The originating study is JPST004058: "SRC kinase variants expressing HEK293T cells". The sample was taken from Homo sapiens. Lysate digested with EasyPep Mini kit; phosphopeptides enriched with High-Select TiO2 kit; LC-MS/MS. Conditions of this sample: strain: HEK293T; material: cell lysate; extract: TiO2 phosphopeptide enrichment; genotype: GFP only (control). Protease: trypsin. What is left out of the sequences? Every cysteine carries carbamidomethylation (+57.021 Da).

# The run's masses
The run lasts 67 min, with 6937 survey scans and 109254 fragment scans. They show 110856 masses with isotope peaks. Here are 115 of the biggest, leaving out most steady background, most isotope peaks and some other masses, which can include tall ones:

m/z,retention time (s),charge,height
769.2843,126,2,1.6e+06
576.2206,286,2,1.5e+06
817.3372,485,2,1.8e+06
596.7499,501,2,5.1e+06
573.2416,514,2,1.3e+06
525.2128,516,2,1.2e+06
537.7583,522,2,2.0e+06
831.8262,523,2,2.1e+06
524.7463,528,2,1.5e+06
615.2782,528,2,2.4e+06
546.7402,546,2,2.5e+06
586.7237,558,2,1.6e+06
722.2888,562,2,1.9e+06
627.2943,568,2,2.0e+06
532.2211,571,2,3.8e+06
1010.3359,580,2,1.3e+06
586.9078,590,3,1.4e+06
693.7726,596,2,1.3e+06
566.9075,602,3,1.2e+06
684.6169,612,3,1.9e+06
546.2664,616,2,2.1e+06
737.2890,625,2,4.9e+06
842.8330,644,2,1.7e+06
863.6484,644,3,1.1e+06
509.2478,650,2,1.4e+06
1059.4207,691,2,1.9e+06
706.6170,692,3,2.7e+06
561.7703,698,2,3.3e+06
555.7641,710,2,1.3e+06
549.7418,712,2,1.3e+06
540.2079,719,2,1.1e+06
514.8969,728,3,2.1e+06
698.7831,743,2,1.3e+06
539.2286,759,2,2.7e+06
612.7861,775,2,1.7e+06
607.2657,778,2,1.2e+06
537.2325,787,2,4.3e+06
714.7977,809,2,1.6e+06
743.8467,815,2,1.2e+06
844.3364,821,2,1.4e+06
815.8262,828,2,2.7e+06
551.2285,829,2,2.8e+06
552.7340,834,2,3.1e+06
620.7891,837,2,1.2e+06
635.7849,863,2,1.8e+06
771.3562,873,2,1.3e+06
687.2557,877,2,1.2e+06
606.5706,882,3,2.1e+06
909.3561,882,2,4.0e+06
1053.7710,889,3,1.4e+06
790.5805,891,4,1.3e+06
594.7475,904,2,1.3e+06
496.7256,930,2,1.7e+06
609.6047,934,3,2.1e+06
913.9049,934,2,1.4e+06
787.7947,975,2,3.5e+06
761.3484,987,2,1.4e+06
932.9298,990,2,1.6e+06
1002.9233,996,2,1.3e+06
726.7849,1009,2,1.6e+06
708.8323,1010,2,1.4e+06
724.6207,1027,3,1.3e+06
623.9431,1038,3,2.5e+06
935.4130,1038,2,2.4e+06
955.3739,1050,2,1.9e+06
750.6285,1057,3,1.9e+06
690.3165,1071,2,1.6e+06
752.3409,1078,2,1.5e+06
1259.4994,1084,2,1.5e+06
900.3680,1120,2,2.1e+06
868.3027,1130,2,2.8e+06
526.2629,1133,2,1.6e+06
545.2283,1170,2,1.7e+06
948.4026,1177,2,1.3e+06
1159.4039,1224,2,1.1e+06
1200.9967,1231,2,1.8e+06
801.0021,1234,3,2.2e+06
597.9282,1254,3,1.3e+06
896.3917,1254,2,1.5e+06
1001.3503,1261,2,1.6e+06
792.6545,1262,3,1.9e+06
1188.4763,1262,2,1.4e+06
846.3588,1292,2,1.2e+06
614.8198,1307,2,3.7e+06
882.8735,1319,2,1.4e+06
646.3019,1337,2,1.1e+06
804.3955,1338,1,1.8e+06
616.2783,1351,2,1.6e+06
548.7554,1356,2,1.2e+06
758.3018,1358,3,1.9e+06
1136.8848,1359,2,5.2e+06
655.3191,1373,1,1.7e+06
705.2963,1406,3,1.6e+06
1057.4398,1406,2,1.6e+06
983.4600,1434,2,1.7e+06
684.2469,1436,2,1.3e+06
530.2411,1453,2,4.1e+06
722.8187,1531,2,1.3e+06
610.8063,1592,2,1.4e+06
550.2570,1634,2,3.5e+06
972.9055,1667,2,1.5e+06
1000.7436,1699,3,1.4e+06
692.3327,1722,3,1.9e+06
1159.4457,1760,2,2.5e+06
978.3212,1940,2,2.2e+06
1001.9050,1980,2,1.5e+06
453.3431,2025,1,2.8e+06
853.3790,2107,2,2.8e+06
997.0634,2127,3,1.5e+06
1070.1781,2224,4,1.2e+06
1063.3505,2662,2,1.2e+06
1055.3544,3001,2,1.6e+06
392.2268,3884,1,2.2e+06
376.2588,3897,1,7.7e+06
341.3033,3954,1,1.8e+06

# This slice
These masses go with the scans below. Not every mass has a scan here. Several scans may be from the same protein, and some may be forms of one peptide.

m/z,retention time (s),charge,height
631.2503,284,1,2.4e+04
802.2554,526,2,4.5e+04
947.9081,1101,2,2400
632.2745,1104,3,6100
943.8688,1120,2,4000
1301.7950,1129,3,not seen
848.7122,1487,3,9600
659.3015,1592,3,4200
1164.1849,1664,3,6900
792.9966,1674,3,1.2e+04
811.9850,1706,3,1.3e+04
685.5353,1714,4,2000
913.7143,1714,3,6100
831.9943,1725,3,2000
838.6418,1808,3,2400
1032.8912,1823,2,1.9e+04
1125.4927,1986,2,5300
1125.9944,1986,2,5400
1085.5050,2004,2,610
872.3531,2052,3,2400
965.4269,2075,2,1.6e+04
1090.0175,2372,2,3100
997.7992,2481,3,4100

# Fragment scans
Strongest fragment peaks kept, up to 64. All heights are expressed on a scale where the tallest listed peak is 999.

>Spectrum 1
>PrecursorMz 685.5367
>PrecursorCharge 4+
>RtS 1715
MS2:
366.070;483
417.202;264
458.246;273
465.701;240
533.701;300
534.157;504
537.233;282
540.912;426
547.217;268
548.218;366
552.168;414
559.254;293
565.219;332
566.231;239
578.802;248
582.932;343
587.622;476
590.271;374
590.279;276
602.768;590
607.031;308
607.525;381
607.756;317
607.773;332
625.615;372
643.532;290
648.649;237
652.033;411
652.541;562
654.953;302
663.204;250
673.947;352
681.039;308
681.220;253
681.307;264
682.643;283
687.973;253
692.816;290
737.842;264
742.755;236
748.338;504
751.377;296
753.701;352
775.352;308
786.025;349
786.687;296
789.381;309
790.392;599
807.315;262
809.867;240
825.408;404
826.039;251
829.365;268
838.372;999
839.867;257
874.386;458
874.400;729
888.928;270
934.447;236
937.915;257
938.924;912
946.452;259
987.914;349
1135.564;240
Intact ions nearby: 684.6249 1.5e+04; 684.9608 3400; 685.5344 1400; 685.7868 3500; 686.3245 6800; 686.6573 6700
Fragment assignments: 417.202 is y6^2, 692.816 is y10^2, 809.867 is y12^2 +AY, 838.372 is y13^2 +G, 559.254 is y13^3, 582.932 is y14^3 +A, 937.915 is y15^2 +Q, 625.615 is y15^3, 786.025 is y20^3, 552.168 is b5, 681.220 is b6 +E, 789.381 is y13-98^2, 829.365 is y13-18^2, 888.928 is y15-98^2, 366.070 is b3-18, 534.157 is b5-18, 663.204 is b6-18, 681.039 is p-18^4
Peptide matches:
* ESS[+79.9663]PAEPSQAGAYDRLS[+79.9663]PHHWEK: 65%
* ES[+79.9663]SPAEPSQAGAYDRLS[+79.9663]PHHWEK: 20%

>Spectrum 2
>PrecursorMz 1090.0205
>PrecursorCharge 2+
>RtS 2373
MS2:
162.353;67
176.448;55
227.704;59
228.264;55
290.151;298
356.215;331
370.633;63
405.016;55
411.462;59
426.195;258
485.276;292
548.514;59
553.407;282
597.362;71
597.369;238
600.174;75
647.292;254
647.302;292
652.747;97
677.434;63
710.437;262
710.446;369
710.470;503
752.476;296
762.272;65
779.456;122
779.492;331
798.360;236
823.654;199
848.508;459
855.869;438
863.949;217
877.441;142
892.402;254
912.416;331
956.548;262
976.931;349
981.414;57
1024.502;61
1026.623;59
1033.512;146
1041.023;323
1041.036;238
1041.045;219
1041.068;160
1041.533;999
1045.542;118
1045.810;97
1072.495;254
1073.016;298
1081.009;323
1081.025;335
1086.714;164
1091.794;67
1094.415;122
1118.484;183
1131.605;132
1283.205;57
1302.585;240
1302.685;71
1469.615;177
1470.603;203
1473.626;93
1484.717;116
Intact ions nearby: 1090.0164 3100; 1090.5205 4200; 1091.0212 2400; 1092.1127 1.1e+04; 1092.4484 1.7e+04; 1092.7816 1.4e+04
Fragment assignments: 290.151 is y2 +DR, 647.302 is y5 +EEV, 892.402 is y8 +ASS, 1302.585 is y12, 1469.615 is y13 +S[+79.9663], 855.869 is y15^2 +QL, 912.416 is y16^2 +I, 976.931 is y17^2 +E, 356.215 is b3 +ILE, 597.362 is b5 +IQ, 710.446 is b6 +L, 877.441 is b7 +S[+79.9663], 1045.542 is b9 +PA, 1484.717 is y14-98, 779.456 is b7-98, 1041.023 is p-98^2, 1081.009 is p-18^2
Peptide matches:
* ILEIQLS[+79.9663]PAQNASSEEVDR: 99%

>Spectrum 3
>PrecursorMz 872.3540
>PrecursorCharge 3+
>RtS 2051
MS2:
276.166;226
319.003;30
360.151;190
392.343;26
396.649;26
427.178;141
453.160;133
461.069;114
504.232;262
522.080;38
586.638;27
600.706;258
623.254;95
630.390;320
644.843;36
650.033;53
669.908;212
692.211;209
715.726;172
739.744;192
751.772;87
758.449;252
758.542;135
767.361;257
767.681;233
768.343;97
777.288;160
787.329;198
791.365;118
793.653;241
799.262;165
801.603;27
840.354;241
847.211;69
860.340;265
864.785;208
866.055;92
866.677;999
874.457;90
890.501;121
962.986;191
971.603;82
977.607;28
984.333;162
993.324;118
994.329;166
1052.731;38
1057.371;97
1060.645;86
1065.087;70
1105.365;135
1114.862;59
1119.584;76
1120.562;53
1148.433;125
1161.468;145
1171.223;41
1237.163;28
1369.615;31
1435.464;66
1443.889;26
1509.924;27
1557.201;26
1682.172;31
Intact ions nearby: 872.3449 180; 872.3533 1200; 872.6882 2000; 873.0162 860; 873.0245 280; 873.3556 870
Fragment assignments: 276.166 is y2 +TR, 630.390 is y5 +QIL, 758.449 is y6 +Q, 1119.584 is y9 +TEM, 799.262 is b13^2, 993.324 is b16^2 +EMQ, 1057.371 is b17^2 +Q, 739.744 is b12-18^2, 984.333 is b16-18^2, 866.677 is p-17^3
Peptide matches:
* EETEENS[+79.9663]HCDANTEMQQILTR: 60%
* EET[+79.9663]EENSHCDANTEMQQILTR: 25%

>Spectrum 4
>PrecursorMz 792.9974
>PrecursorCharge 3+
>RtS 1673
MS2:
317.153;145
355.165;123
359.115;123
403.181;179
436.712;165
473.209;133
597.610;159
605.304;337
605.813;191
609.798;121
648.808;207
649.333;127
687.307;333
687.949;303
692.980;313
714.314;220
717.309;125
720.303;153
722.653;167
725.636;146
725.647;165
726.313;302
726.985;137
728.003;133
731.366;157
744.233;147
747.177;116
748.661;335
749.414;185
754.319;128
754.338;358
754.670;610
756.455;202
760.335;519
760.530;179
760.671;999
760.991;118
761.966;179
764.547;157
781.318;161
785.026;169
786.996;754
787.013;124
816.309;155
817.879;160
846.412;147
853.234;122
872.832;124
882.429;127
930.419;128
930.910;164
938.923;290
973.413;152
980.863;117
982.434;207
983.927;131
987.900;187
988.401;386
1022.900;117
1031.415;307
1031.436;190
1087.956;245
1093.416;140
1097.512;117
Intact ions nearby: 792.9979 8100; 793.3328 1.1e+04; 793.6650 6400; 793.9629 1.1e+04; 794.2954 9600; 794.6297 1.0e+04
Fragment assignments: 436.712 is y8^2, 605.304 is y11^2 +LSH, 648.808 is y12^2 +S, 987.900 is y18^2, 1031.415 is y19^2 +S, 687.949 is y19^3, 1087.956 is y20^2 +L, 725.636 is y20^3, 403.181 is b4, 744.233 is b7 +SSS[+79.9663], 938.923 is y18-98^2, 982.434 is y19-98^2, 1022.900 is y19-17^2, 816.309 is b16-18^2, 760.335 is p-98^3, 786.996 is p-18^3, 760.671 is p-98^3 iso1, 988.401 is y18^2 iso1
Peptide matches:
* SDLSSSS[+79.9663]GS[+79.9663]LSLSHGSSSLEHR: 10%
* SDLSSS[+79.9663]S[+79.9663]GSLSLSHGSSSLEHR: 10%
* SDLSSSS[+79.9663]GSLS[+79.9663]LSHGSSSLEHR: 5%
* SDLSSS[+79.9663]SGS[+79.9663]LSLSHGSSSLEHR: 5%

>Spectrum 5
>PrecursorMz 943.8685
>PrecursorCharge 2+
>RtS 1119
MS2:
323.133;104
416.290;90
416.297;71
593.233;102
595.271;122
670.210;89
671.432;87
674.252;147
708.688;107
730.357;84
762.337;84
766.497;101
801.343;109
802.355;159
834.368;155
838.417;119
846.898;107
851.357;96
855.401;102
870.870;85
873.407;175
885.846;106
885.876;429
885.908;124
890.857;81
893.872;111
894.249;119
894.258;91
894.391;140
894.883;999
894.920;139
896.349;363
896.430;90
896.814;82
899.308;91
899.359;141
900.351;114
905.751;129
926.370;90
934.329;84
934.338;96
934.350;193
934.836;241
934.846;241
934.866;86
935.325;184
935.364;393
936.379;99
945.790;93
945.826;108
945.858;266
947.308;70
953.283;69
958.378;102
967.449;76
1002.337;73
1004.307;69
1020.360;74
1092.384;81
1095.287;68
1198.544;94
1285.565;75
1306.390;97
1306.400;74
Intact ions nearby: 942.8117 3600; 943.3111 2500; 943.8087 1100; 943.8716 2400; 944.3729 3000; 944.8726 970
Fragment assignments: 416.297 is y3 +LKR, 671.432 is y6 +PAS, 838.417 is y7 +S[+79.9663], 967.449 is y8 +E, 1198.544 is y11 +GSS, 1285.565 is y12 +S, 900.351 is y16^2, 851.357 is y16-98^2, 894.883 is p-98^2, 934.866 is p-18^2, 935.364 is p-17^2
Peptide matches:
* STS[+79.9663]MDSGSSES[+79.9663]PASLKR: 20%
* ST[+79.9663]SMDSGSSES[+79.9663]PASLKR: 10%
* S[+79.9663]TSMDSGSSES[+79.9663]PASLKR: 10%
* STS[+79.9663]MDSGSSESPAS[+79.9663]LKR: 10%

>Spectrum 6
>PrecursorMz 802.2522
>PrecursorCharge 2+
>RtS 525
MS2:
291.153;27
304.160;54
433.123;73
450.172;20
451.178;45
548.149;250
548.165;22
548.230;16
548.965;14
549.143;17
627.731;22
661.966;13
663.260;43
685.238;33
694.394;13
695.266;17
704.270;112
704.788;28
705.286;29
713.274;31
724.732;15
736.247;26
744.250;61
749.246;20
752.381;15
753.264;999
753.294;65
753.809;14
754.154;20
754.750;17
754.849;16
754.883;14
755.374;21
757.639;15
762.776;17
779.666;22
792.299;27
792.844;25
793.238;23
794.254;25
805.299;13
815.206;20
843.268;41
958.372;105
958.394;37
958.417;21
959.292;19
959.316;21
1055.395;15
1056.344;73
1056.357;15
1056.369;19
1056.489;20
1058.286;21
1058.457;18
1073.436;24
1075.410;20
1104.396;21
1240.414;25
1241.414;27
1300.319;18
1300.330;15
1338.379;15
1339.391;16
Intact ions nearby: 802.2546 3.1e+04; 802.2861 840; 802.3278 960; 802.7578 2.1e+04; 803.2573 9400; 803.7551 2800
Fragment assignments: 304.160 is y2 +ER, 548.230 is y4 +ED, 663.260 is y5 +D, 792.299 is y6 +E, 959.292 is y7 +S[+79.9663], 1056.357 is y8 +P, 1338.379 is y10 +S[+79.9663]D, 433.123 is b3 +HQS[+79.9663], 548.149 is b4 +D, 1300.330 is b10, 958.372 is y8-98, 1240.414 is y10-98, 450.172 is b4-98, 843.268 is b7-98, 753.264 is p-98^2, 793.238 is p-18^2, 1241.414 is y10-98 iso1, 1339.391 is y10 iso1
Peptide matches:
* HQS[+79.9663]DPS[+79.9663]EDEDER: 99%

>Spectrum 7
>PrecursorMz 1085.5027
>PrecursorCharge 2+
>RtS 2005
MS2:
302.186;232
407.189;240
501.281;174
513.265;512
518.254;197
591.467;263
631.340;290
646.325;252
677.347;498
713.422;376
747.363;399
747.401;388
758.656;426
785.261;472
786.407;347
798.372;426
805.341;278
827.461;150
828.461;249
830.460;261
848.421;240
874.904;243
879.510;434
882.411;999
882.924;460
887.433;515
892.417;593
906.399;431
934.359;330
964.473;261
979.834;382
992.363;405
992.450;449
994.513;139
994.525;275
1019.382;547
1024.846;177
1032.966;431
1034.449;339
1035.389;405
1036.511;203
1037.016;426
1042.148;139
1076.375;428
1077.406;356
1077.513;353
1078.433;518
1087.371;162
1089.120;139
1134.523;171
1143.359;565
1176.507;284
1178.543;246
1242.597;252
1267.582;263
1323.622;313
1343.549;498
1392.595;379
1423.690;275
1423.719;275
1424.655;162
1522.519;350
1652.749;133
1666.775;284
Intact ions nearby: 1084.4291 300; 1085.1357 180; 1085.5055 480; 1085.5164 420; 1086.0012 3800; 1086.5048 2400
Fragment assignments: 518.254 is y5, 631.340 is y6 +L, 827.461 is y8 +PV, 1178.543 is y11 +S[+79.9663]PS, 798.372 is y16^2, 1666.775 is y17 +A, 882.411 is y18^2 +P, 407.189 is b4, 747.363 is b8, 848.421 is b9 +T, 992.450 is b11 +GS, 1343.549 is b14 +S[+79.9663]PS, 1652.749 is b17 +PVL, 994.525 is y10-17, 1032.966 is y21-18^2, 887.433 is b10-18, 964.473 is a11, 1036.511 is p-98^2, 1037.016 is p-98^2 iso1
Peptide matches:
* SAFTPATATGSS[+79.9663]PSPVLGQGEK: 75%
* SAFTPATATGSSPS[+79.9663]PVLGQGEK: 15%

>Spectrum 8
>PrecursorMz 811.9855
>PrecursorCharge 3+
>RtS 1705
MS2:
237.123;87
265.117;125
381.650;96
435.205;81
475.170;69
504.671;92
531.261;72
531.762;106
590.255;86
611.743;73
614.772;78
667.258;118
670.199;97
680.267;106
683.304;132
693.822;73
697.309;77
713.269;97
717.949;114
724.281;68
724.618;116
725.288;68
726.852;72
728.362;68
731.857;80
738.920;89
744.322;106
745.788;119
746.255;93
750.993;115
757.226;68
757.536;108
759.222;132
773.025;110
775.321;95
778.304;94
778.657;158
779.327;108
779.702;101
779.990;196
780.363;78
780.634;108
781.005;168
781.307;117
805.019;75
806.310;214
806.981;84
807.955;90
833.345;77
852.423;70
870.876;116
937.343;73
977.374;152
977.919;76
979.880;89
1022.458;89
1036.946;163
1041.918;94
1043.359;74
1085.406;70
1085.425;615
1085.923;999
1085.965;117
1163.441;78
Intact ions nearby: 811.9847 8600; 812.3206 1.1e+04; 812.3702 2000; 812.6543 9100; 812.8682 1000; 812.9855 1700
Fragment assignments: 531.261 is y8^2, 775.321 is y12^2, 977.374 is y15^2 +CED, 1041.918 is y16^2 +E, 1085.425 is y17^2 +S, 778.304 is y18^3 +Y, 265.117 is b2 +TY, 1043.359 is b9, 237.123 is a2, 779.327 is p-98^3, 806.310 is p-17^3, 1085.923 is y17^2 iso1
Peptide matches:
* TYSECEDGTY[+79.9663]SPEISWHHR: 45%
* TYSECEDGTYS[+79.9663]PEISWHHR: 40%

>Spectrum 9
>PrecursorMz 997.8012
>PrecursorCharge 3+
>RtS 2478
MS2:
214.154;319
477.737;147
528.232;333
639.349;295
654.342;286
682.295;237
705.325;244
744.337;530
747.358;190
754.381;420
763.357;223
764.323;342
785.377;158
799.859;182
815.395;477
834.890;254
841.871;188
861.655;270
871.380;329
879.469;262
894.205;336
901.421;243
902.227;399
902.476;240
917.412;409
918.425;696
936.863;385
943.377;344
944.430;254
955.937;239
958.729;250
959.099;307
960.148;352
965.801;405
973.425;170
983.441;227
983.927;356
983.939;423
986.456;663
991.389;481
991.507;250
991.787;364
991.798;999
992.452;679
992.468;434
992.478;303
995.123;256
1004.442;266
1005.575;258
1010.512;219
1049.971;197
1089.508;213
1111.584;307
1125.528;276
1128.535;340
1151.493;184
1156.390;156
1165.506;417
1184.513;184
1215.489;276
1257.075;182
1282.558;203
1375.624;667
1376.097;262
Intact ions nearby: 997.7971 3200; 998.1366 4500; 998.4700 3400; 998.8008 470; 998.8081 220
Fragment assignments: 744.337 is y6, 815.395 is y7 +A, 944.430 is y8 +E, 841.871 is y15^2, 983.441 is y18^2 +GPE, 1375.624 is y26^2, 528.232 is y9-18^2, 1184.513 is y10-18, 1128.535 is y22-98^2, 1282.558 is y24-18^2, 214.154 is a2, 991.798 is p-18^3, 983.939 is y18^2 iso1
Peptide matches:
* QLPALDGSLMGPESPPAQEEEAPVS[+79.9663]PHK: 90%

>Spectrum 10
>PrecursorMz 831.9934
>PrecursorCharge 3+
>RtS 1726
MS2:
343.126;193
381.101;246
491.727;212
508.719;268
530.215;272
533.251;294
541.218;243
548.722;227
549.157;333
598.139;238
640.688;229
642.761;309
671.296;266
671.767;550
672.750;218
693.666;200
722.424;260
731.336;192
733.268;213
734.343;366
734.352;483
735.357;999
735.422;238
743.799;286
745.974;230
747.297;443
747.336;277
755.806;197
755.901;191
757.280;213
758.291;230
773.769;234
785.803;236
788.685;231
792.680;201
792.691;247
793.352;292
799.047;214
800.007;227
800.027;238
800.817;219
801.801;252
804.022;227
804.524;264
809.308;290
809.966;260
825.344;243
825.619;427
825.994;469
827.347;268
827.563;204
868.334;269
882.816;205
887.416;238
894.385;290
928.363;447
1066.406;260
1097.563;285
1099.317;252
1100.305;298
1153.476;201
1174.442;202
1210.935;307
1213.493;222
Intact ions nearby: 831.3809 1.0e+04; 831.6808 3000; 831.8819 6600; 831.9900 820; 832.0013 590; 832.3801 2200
Fragment assignments: 734.352 is y7, 894.385 is y8 +C, 548.722 is y10^2 +DS, 1153.476 is y11 +G, 755.806 is y14^2 +PME, 541.218 is b9^2, 757.280 is b13^2, 800.817 is b14^2 +S, 1174.442 is b21^2, 747.297 is y14-17^2, 825.994 is p-18^3
Peptide matches:
* YRPDS[+79.9663]LDGPMEGDSCPTGNSMK: 50%
* Y[+79.9663]RPDSLDGPMEGDSCPTGNSMK: 40%

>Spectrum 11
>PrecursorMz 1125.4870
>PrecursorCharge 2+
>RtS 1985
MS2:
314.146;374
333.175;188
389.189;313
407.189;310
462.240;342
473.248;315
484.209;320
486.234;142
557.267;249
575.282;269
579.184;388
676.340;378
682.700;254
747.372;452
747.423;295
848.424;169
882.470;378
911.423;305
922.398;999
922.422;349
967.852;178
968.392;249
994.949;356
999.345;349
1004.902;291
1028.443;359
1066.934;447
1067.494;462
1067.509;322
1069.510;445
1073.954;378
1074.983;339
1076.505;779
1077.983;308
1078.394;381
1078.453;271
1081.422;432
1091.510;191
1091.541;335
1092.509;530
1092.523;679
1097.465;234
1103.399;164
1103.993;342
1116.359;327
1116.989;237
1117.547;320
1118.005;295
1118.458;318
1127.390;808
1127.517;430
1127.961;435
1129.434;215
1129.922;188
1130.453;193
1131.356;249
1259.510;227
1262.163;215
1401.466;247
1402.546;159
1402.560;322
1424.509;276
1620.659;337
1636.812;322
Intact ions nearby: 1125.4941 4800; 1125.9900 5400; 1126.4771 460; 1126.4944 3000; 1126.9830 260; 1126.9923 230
Fragment assignments: 333.175 is y3 +GEK, 1091.510 is y10, 1402.560 is y13 +GSS[+79.9663], 922.398 is y18^2, 407.189 is b4, 575.282 is b6 +PA, 676.340 is b7 +T, 747.372 is b8 +A, 848.424 is b9 +T, 389.189 is b4-18, 486.234 is b5-18, 557.267 is b6-18, 1076.505 is p-98^2, 1116.989 is p-17^2
Peptide matches:
* SAFTPATATGSS[+79.9663]PS[+79.9663]PVLGQGEK: 60%
* SAFTPATATGS[+79.9663]SPS[+79.9663]PVLGQGEK: 25%

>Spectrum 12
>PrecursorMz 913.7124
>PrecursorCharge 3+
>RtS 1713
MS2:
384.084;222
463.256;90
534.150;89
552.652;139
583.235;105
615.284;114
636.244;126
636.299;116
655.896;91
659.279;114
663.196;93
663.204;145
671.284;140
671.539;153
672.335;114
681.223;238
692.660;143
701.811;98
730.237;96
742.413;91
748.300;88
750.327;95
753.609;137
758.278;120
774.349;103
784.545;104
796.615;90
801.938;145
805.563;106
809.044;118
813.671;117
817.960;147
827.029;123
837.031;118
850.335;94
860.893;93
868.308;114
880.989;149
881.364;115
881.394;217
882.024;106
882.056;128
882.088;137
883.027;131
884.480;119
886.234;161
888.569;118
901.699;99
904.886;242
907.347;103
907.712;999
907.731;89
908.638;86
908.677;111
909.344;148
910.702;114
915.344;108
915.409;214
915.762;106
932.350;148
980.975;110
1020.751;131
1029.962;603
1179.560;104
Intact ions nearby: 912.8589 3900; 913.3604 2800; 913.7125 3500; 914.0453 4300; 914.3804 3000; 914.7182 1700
Fragment assignments: 774.349 is y11^2, 1029.962 is y17^2, 384.084 is b3 +ESS[+79.9663], 681.223 is b6 +PAE, 980.975 is y17-98^2, 534.150 is b5-18, 583.235 is b6-98, 663.204 is b6-18, 904.886 is b17-98^2, 907.712 is p-18^3
Peptide matches:
* ESS[+79.9663]PAEPSQAGAYDRLS[+79.9663]PHHWEK: 45%
* ES[+79.9663]SPAEPSQAGAYDRLS[+79.9663]PHHWEK: 10%

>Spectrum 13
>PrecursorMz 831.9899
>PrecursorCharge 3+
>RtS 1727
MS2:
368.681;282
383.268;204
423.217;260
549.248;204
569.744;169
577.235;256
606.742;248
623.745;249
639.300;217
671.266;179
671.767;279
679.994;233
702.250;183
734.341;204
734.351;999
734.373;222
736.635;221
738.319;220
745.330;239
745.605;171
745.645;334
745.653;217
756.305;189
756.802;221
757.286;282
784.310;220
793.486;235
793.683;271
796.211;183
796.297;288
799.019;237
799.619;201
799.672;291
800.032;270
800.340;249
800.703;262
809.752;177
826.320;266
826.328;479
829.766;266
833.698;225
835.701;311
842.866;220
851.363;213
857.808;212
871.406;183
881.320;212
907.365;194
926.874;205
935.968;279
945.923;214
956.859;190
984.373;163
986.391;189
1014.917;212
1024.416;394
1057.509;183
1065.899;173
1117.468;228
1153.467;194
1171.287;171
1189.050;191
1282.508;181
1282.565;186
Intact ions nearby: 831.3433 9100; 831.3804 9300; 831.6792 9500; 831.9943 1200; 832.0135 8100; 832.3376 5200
Fragment assignments: 734.351 is y7, 1153.467 is y11, 577.235 is y11^2, 1282.508 is y12 +E, 784.310 is y15^2 +GPM, 984.373 is b8, 606.742 is b10^2 +PM, 671.266 is b11^2 +E, 757.286 is b13^2 +GD, 1117.468 is y21-17^2, 826.320 is p-17^3, 671.767 is b11^2 iso1
Peptide matches:
* Y[+79.9663]RPDSLDGPMEGDSCPTGNSMK: 65%
* YRPDS[+79.9663]LDGPMEGDSCPTGNSMK: 20%

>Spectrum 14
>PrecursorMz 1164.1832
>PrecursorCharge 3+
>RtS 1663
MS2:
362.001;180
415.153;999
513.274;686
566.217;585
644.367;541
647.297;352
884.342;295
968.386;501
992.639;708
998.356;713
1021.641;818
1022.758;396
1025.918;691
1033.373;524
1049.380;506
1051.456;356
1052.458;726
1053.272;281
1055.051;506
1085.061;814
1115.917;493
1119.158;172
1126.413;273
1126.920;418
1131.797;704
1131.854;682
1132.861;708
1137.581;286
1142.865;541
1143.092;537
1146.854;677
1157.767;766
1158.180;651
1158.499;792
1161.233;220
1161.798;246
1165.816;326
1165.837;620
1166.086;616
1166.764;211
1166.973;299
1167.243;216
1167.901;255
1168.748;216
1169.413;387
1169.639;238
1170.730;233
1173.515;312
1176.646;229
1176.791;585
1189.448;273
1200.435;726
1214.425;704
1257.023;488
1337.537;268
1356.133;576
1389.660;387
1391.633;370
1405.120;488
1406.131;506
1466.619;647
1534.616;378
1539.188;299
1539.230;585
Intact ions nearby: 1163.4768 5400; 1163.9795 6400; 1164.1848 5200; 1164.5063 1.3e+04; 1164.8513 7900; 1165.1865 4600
Fragment assignments: 644.367 is y5, 1052.458 is y9, 1051.456 is y18^2, 1257.023 is y22^2, 1405.120 is y25^2 +PAQ, 415.153 is b5, 1389.660 is b15, 1356.133 is y25-98^2, 566.217 is b7-17, 1158.180 is p-18^3, 1158.499 is p-17^3
Peptide matches:
* GGQGDPAVPAQQPADPSTPERQSS[+79.9663]PS[+79.9663]GSEQLVR: 25%
* GGQGDPAVPAQQPADPSTPERQSS[+79.9663]PSGS[+79.9663]EQLVR: 15%
* GGQGDPAVPAQQPADPSTPERQS[+79.9663]SPS[+79.9663]GSEQLVR: 5%

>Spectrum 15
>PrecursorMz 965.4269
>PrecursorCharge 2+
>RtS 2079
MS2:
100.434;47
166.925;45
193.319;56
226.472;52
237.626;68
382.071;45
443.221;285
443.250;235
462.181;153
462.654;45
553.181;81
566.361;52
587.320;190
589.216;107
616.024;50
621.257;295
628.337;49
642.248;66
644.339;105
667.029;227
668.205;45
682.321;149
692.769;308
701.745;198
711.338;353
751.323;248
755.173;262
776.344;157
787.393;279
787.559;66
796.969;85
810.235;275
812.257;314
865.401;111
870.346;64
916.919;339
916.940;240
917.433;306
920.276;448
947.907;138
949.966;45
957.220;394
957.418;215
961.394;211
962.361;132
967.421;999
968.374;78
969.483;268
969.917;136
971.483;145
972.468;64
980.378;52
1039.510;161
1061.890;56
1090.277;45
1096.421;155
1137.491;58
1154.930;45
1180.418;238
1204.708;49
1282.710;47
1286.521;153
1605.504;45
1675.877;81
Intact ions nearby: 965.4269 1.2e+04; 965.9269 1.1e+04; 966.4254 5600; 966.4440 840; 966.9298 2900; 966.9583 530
Fragment assignments: 587.320 is y5, 644.339 is y6 +G, 969.483 is y9 +PPM, 1286.521 is b12, 776.344 is b8-18
Peptide matches:
* SNSGLATYS[+79.9663]PPMGPVSER: 35%
* S[+79.9663]NSGLATYSPPMGPVSER: 15%
* SNSGLAT[+79.9663]YSPPMGPVSER: 5%

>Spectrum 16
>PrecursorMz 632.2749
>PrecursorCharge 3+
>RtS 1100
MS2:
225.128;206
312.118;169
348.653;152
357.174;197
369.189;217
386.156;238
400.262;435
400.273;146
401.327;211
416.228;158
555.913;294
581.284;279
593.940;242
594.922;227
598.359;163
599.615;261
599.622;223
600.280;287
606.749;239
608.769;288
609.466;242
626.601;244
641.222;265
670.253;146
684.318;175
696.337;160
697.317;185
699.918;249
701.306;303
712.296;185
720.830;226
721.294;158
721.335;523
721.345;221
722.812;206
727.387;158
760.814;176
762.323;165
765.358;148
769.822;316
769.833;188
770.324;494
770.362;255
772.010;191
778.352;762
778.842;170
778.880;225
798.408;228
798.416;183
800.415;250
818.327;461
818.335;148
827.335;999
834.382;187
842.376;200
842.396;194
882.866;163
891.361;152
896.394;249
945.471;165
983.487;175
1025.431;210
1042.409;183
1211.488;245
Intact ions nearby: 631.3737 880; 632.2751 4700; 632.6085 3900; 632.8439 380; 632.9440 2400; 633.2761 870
Fragment assignments: 400.262 is y3 +PRK, 581.284 is y4 +T[+79.9663], 348.653 is y5^2 +D, 896.394 is y7 +AE, 1025.431 is y8 +E, 1211.488 is y10 +DA, 721.294 is y12^2 +TE, 769.822 is y13^2 +P, 827.335 is y14^2 +D, 891.361 is y15^2 +Q, 357.174 is b3 +IQD, 684.318 is b6 +PTE, 798.408 is y7-98, 712.296 is y12-18^2, 720.830 is y13-98^2, 760.814 is y13-18^2, 778.352 is y14-98^2, 818.327 is y14-18^2, 842.376 is y15-98^2, 882.866 is y15-17^2, 225.128 is b2-17, 599.615 is p-98^3, 626.601 is p-17^3, 770.324 is y13^2 iso1
Peptide matches:
* IQDPTEDAEAEDT[+79.9663]PRK: 99%

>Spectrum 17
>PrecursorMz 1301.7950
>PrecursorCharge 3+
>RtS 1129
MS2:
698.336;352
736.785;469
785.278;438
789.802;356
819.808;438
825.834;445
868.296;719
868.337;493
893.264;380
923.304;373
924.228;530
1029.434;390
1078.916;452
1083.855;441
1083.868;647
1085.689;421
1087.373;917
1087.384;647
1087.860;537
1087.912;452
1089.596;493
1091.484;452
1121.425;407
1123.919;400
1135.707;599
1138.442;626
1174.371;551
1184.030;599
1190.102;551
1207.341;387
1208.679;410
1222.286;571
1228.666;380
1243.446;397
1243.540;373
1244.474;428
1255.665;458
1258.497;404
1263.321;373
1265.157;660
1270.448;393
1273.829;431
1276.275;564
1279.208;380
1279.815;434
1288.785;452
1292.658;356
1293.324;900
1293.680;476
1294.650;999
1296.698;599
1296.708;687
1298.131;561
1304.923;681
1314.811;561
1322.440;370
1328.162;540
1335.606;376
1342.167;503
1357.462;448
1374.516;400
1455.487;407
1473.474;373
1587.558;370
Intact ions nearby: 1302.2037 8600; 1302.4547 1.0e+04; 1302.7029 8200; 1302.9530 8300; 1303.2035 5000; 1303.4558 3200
Fragment assignments: none made
Peptide matches: unassigned

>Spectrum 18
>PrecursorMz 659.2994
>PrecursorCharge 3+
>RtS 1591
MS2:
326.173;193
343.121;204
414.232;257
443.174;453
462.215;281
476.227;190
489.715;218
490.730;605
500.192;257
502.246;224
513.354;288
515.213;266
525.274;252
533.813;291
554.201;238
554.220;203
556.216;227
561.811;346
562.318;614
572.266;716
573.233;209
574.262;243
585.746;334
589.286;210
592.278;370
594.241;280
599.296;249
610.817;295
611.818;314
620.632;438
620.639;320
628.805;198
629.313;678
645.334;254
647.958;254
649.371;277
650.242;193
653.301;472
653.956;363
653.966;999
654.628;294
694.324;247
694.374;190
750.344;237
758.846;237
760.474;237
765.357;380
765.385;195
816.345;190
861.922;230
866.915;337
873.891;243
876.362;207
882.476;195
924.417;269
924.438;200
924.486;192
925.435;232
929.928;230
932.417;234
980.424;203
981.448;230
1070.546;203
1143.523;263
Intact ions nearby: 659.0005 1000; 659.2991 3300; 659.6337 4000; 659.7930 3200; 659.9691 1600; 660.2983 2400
Fragment assignments: 765.357 is y6, 462.215 is y8^2 +SA, 490.730 is y9^2 +G, 1143.523 is y10 +Y, 572.266 is y10^2, 628.805 is y11^2 +L, 694.324 is y12^2 +M, 758.846 is y13^2 +E, 873.891 is y15^2 +ET, 924.417 is y16^2 +T, 414.232 is y4-98, 882.476 is y9-98, 645.334 is y12-98^2, 750.344 is y13-17^2, 443.174 is b4-17, 816.345 is b7-17, 653.301 is p-18^3
Peptide matches:
* QTETEMLYGSAPRT[+79.9663]PSK: 50%
* QTETEMLYGSAPRTPS[+79.9663]K: 45%

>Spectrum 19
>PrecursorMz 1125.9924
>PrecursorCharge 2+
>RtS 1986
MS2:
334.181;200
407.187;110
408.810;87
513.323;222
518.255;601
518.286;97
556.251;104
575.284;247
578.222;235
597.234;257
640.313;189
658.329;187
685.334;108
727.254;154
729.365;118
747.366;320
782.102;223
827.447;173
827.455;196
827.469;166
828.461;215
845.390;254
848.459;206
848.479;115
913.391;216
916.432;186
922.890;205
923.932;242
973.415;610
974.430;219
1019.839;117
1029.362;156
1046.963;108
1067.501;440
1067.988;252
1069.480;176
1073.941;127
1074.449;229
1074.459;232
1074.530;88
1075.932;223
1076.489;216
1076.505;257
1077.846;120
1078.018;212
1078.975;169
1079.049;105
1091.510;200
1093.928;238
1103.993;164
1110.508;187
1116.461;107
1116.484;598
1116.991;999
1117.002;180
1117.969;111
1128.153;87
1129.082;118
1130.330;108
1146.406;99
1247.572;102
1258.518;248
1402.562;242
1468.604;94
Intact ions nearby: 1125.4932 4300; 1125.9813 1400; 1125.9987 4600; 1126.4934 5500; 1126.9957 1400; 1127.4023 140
Fragment assignments: 518.255 is y5, 827.455 is y8 +PVL, 1091.510 is y10 +PS[+79.9663], 1258.518 is y11 +S[+79.9663], 1402.562 is y13 +GS, 407.187 is b4, 575.284 is b6 +PA, 747.366 is b8 +TA, 1247.572 is y12-98, 913.391 is y18-18^2, 923.932 is y19-98^2, 658.329 is b7-18, 729.365 is b8-18, 1076.505 is p-98^2, 1116.484 is p-18^2, 1116.991 is p-17^2, 828.461 is y8 iso1
Peptide matches:
* SAFTPATATGSS[+79.9663]PS[+79.9663]PVLGQGEK isolated at M+1: 80%
* SAFTPATATGS[+79.9663]SPS[+79.9663]PVLGQGEK isolated at M+1: 5%

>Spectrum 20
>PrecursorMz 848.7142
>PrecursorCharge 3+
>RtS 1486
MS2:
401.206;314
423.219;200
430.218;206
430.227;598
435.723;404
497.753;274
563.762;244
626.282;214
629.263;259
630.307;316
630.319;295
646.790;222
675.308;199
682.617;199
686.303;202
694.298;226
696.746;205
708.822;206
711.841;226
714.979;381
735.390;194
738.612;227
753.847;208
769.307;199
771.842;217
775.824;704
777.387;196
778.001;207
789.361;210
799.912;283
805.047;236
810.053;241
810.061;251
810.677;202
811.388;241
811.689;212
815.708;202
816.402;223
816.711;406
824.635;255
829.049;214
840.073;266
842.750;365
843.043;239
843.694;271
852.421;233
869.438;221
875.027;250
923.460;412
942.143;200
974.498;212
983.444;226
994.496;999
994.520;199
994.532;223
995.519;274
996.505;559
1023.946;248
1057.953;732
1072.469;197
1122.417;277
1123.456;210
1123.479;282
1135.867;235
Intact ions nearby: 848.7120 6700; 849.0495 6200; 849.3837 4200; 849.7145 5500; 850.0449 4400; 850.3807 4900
Fragment assignments: 430.227 is y4, 630.307 is y6 +AE, 869.438 is y9 +PAA, 1123.456 is y11 +SS[+79.9663], 775.824 is y16^2, 852.421 is b9, 923.460 is b10 +A, 994.496 is b11 +A, 497.753 is b11^2, 1057.953 is b23^2, 789.361 is b18-98^2, 843.043 is p-17^3
Peptide matches:
* GGAHLTESVAAPDSGASS[+79.9663]PAAAEPGEK: 65%
* GGAHLTESVAAPDSGAS[+79.9663]SPAAAEPGEK: 25%

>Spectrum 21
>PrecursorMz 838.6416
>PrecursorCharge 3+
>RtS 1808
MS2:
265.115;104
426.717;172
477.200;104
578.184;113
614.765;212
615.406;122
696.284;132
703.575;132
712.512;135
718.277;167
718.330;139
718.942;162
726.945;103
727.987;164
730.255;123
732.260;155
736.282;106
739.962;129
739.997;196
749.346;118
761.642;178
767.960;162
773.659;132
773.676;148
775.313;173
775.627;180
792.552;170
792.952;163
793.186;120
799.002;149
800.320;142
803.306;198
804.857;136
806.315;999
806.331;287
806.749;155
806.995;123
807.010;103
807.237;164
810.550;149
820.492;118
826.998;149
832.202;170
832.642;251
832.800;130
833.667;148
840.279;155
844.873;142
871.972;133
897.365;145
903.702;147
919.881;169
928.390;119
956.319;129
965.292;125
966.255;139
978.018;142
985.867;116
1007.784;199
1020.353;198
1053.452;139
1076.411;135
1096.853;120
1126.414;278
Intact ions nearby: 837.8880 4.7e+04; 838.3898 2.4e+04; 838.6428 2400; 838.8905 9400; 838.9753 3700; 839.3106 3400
Fragment assignments: 614.765 is y9^2, 696.284 is y10^2 +Y, 897.365 is y14^2, 265.115 is b2 +TY, 928.390 is y15-98^2, 1076.411 is y17-98^2, 832.642 is p-18^3
Peptide matches:
* TYS[+79.9663]ECEDGTYS[+79.9663]PEISWHHR: 30%
* TYSECEDGTY[+79.9663]S[+79.9663]PEISWHHR: 20%
* TYS[+79.9663]ECEDGTYSPEIS[+79.9663]WHHR: 15%
* TYSECEDGTY[+79.9663]SPEIS[+79.9663]WHHR: 10%

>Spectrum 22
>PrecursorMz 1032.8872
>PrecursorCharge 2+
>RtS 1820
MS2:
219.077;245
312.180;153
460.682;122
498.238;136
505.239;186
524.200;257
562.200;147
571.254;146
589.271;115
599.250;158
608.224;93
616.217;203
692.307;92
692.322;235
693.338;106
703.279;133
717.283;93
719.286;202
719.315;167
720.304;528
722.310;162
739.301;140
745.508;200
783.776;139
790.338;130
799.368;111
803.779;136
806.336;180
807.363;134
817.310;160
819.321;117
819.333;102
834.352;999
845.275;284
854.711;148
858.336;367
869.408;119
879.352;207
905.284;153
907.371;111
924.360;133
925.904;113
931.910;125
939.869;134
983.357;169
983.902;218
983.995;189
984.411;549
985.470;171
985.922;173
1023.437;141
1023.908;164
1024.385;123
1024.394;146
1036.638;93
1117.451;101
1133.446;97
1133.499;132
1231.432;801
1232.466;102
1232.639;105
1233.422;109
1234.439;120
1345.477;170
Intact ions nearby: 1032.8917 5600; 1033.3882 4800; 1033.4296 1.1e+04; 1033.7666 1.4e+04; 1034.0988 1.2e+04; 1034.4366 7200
Fragment assignments: 1231.432 is y10, 616.217 is y10^2, 1345.477 is y11 +N, 858.336 is y14^2 +QEL, 219.077 is b2 +MS, 720.304 is b6, 834.352 is b7 +N, 719.286 is y6-98, 907.371 is y8-98, 1133.446 is y10-98, 703.279 is b6-17, 817.310 is b7-17, 692.307 is a6, 983.902 is p-98^2, 1024.385 is p-17^2
Peptide matches:
* MSMQELNPETST[+79.9663]DCDAR: 55%
* MSMQELNPETS[+79.9663]TDCDAR: 25%
* MSMQELNPET[+79.9663]STDCDAR: 10%

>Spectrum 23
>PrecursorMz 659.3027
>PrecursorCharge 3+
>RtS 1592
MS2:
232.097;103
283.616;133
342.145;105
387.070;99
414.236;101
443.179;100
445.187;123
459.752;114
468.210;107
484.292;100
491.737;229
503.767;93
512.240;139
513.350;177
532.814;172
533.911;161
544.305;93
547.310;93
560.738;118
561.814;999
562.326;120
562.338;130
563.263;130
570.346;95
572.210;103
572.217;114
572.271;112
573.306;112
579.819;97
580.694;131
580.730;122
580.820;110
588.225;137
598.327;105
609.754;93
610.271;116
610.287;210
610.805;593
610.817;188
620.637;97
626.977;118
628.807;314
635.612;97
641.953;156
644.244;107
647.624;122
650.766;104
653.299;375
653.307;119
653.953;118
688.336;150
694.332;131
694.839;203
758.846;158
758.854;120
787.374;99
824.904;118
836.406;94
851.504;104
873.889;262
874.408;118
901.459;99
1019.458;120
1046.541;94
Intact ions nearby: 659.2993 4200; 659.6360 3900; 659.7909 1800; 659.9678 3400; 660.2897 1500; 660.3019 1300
Fragment assignments: 836.406 is y7, 572.271 is y10^2 +YGS, 628.807 is y11^2 +L, 694.332 is y12^2 +M, 758.846 is y13^2 +E, 873.889 is y15^2 +ET, 414.236 is y4-98, 570.346 is y5-98, 563.263 is y10-18^2, 579.819 is y11-98^2, 824.904 is y15-98^2, 443.179 is b4-17, 572.217 is b5-17, 653.299 is p-18^3, 694.839 is y12^2 iso1
Peptide matches:
* QTETEMLYGSAPRT[+79.9663]PSK: 55%
* QTETEMLYGSAPRTPS[+79.9663]K: 40%

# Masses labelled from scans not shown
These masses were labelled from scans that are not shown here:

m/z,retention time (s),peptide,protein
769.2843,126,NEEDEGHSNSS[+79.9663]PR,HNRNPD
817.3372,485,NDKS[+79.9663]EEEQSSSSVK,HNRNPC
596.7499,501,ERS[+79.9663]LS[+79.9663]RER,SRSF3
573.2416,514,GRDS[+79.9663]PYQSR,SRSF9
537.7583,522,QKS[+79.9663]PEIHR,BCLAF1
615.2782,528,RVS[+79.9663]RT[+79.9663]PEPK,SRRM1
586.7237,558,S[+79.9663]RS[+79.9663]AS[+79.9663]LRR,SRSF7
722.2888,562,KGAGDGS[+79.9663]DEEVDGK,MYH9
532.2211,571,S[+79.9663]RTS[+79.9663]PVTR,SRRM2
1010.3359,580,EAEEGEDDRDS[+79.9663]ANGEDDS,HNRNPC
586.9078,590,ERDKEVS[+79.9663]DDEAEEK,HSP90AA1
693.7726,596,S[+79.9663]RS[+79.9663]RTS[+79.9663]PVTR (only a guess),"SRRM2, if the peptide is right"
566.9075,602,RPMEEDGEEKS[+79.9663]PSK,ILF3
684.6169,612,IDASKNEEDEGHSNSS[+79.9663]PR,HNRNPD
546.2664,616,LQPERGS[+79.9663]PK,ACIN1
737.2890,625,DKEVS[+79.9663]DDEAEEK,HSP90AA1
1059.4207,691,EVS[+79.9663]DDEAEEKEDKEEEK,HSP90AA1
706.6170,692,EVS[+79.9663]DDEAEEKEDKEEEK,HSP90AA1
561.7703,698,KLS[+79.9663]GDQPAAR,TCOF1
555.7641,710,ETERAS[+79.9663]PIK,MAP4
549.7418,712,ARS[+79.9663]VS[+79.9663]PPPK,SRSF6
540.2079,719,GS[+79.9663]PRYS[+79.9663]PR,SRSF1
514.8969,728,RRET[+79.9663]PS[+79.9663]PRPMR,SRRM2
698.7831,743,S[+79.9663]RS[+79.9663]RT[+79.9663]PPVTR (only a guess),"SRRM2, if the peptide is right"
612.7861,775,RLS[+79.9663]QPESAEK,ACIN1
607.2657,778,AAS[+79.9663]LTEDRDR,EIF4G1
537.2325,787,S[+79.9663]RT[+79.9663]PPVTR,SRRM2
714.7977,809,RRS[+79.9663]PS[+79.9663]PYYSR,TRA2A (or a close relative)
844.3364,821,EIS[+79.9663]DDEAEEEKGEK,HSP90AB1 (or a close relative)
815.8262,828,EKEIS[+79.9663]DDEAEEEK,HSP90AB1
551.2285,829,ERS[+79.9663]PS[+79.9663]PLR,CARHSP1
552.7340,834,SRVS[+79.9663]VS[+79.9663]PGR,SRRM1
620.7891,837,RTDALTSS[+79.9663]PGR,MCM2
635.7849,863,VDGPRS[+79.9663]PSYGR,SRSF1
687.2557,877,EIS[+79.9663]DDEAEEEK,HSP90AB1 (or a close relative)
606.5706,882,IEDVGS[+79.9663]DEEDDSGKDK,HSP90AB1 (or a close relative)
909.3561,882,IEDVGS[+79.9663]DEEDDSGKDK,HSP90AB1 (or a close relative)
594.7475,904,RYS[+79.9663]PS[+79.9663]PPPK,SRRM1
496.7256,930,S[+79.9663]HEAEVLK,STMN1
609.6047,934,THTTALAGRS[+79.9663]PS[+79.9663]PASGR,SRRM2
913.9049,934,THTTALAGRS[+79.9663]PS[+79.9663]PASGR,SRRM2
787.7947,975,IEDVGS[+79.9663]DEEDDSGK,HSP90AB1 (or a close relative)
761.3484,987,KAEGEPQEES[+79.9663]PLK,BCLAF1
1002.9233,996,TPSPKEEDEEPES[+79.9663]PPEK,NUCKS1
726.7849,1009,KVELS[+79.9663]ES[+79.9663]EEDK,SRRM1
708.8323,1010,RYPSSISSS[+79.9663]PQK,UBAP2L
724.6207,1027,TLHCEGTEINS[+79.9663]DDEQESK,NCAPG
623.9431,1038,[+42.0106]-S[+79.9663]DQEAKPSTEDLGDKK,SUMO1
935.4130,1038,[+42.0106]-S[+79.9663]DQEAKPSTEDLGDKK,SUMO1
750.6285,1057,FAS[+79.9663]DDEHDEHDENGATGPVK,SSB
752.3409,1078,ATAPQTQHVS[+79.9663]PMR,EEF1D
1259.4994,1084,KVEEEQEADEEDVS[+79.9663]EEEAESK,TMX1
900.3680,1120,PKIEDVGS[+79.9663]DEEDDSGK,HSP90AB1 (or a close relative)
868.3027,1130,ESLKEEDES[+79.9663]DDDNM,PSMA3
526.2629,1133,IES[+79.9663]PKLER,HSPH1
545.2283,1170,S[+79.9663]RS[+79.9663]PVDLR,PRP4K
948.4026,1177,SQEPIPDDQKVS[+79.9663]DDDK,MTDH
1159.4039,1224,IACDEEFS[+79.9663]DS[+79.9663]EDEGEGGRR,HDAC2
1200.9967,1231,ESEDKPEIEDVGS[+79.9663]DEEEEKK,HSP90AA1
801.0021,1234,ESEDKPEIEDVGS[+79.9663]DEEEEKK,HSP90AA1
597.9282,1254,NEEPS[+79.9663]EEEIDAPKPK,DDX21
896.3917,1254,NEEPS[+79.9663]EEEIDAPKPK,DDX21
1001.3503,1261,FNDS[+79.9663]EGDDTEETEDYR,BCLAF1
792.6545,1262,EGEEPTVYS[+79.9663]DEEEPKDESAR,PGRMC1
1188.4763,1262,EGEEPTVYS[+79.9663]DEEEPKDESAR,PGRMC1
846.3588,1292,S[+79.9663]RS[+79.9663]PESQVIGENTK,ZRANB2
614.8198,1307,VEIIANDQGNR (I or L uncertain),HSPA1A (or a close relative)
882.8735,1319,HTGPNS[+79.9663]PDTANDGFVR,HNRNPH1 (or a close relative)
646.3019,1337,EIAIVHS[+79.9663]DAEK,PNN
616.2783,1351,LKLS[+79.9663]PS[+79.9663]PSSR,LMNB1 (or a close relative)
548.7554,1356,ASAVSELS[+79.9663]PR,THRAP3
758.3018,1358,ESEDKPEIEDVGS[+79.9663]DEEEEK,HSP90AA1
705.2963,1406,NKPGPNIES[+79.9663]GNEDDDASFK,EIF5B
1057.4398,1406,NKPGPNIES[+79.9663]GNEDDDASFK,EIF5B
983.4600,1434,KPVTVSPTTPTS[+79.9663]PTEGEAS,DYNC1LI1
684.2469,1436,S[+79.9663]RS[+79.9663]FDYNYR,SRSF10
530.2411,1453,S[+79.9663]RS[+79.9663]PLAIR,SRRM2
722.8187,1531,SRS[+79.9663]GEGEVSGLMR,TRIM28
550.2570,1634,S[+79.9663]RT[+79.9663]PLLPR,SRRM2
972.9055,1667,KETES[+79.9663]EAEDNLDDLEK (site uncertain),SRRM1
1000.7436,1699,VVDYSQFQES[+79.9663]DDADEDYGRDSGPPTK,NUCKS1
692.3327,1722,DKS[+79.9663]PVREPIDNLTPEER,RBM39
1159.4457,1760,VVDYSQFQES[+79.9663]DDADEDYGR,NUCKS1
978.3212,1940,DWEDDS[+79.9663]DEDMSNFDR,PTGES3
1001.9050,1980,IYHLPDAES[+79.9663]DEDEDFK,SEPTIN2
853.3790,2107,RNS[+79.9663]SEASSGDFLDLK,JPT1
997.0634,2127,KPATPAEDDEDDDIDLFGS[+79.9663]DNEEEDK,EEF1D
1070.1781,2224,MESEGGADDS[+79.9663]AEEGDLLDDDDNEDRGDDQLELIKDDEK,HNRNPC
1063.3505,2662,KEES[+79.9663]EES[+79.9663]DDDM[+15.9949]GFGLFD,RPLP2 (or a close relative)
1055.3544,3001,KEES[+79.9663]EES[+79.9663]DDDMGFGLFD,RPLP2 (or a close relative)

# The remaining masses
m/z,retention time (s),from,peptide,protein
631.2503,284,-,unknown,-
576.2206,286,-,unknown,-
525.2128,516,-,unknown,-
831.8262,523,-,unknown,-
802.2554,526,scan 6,HQS[+79.9663]DPS[+79.9663]EDEDER,SGK3
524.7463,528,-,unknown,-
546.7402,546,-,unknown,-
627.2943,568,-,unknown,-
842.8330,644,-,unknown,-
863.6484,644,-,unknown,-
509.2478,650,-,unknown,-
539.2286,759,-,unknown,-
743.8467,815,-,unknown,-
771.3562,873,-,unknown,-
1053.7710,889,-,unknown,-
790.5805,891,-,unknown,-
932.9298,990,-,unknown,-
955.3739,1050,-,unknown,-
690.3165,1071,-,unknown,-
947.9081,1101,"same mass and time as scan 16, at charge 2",IQDPTEDAEAEDT[+79.9663]PRK,NSD2
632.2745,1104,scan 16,IQDPTEDAEAEDT[+79.9663]PRK,NSD2
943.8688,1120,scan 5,STS[+79.9663]MDSGSSES[+79.9663]PASLKR (only a guess),"ITSN1, if the peptide is right"
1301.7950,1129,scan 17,unknown,-
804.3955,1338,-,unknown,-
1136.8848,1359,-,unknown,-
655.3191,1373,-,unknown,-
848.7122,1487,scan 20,GGAHLTESVAAPDSGASS[+79.9663]PAAAEPGEK (site uncertain),MAP3K1
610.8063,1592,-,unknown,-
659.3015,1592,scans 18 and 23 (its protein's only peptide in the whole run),QTETEMLYGSAPRT[+79.9663]PSK (site uncertain),PRC1 (rests on one peptide)
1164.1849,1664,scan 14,GGQGDPAVPAQQPADPSTPERQSS[+79.9663]PS[+79.9663]GSEQLVR (only a guess),"ZNF185, if the peptide is right"
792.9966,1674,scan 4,SDLSSSS[+79.9663]GS[+79.9663]LSLSHGSSSLEHR (only a guess),"ARHGEF10, if the peptide is right"
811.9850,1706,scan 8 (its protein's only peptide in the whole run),TYSECEDGTY[+79.9663]SPEISWHHR (site uncertain),PTDSS1 (rests on one peptide)
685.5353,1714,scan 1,ESS[+79.9663]PAEPSQAGAYDRLS[+79.9663]PHHWEK (site uncertain),ZNF174
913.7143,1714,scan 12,ESS[+79.9663]PAEPSQAGAYDRLS[+79.9663]PHHWEK (only a guess),"ZNF174, if the peptide is right"
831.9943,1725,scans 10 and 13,Y[+79.9663]RPDSLDGPMEGDSCPTGNSMK (site uncertain),BLM
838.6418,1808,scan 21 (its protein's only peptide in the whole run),TYS[+79.9663]ECEDGTYS[+79.9663]PEISWHHR (only a guess),"PTDSS1, if the peptide is right (rests on one peptide)"
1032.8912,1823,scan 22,MSMQELNPETST[+79.9663]DCDAR (site uncertain),BLM
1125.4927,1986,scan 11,SAFTPATATGSS[+79.9663]PS[+79.9663]PVLGQGEK (site uncertain),ITSN1
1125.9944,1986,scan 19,SAFTPATATGSS[+79.9663]PS[+79.9663]PVLGQGEK isolated at M+1 (site uncertain),ITSN1
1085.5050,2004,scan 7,SAFTPATATGSS[+79.9663]PSPVLGQGEK (site uncertain),ITSN1
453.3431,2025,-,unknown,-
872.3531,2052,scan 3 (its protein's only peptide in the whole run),EETEENS[+79.9663]HCDANTEMQQILTR (site uncertain),GNL2 (rests on one peptide)
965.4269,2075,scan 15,SNSGLATYS[+79.9663]PPMGPVSER (only a guess),"NF1, if the peptide is right"
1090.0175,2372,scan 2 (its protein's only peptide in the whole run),ILEIQLS[+79.9663]PAQNASSEEVDR,ZNF589 (rests on one peptide)
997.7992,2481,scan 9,QLPALDGSLMGPESPPAQEEEAPVS[+79.9663]PHK,KRI1
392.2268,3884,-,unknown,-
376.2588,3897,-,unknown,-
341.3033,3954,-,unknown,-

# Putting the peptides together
- Scans 10, 13 and 22: 2 peptides of RecQ-like DNA helicase BLM (BLM, P54132). These scans cover residues 348-364 and 430-451 of its 1417 residues.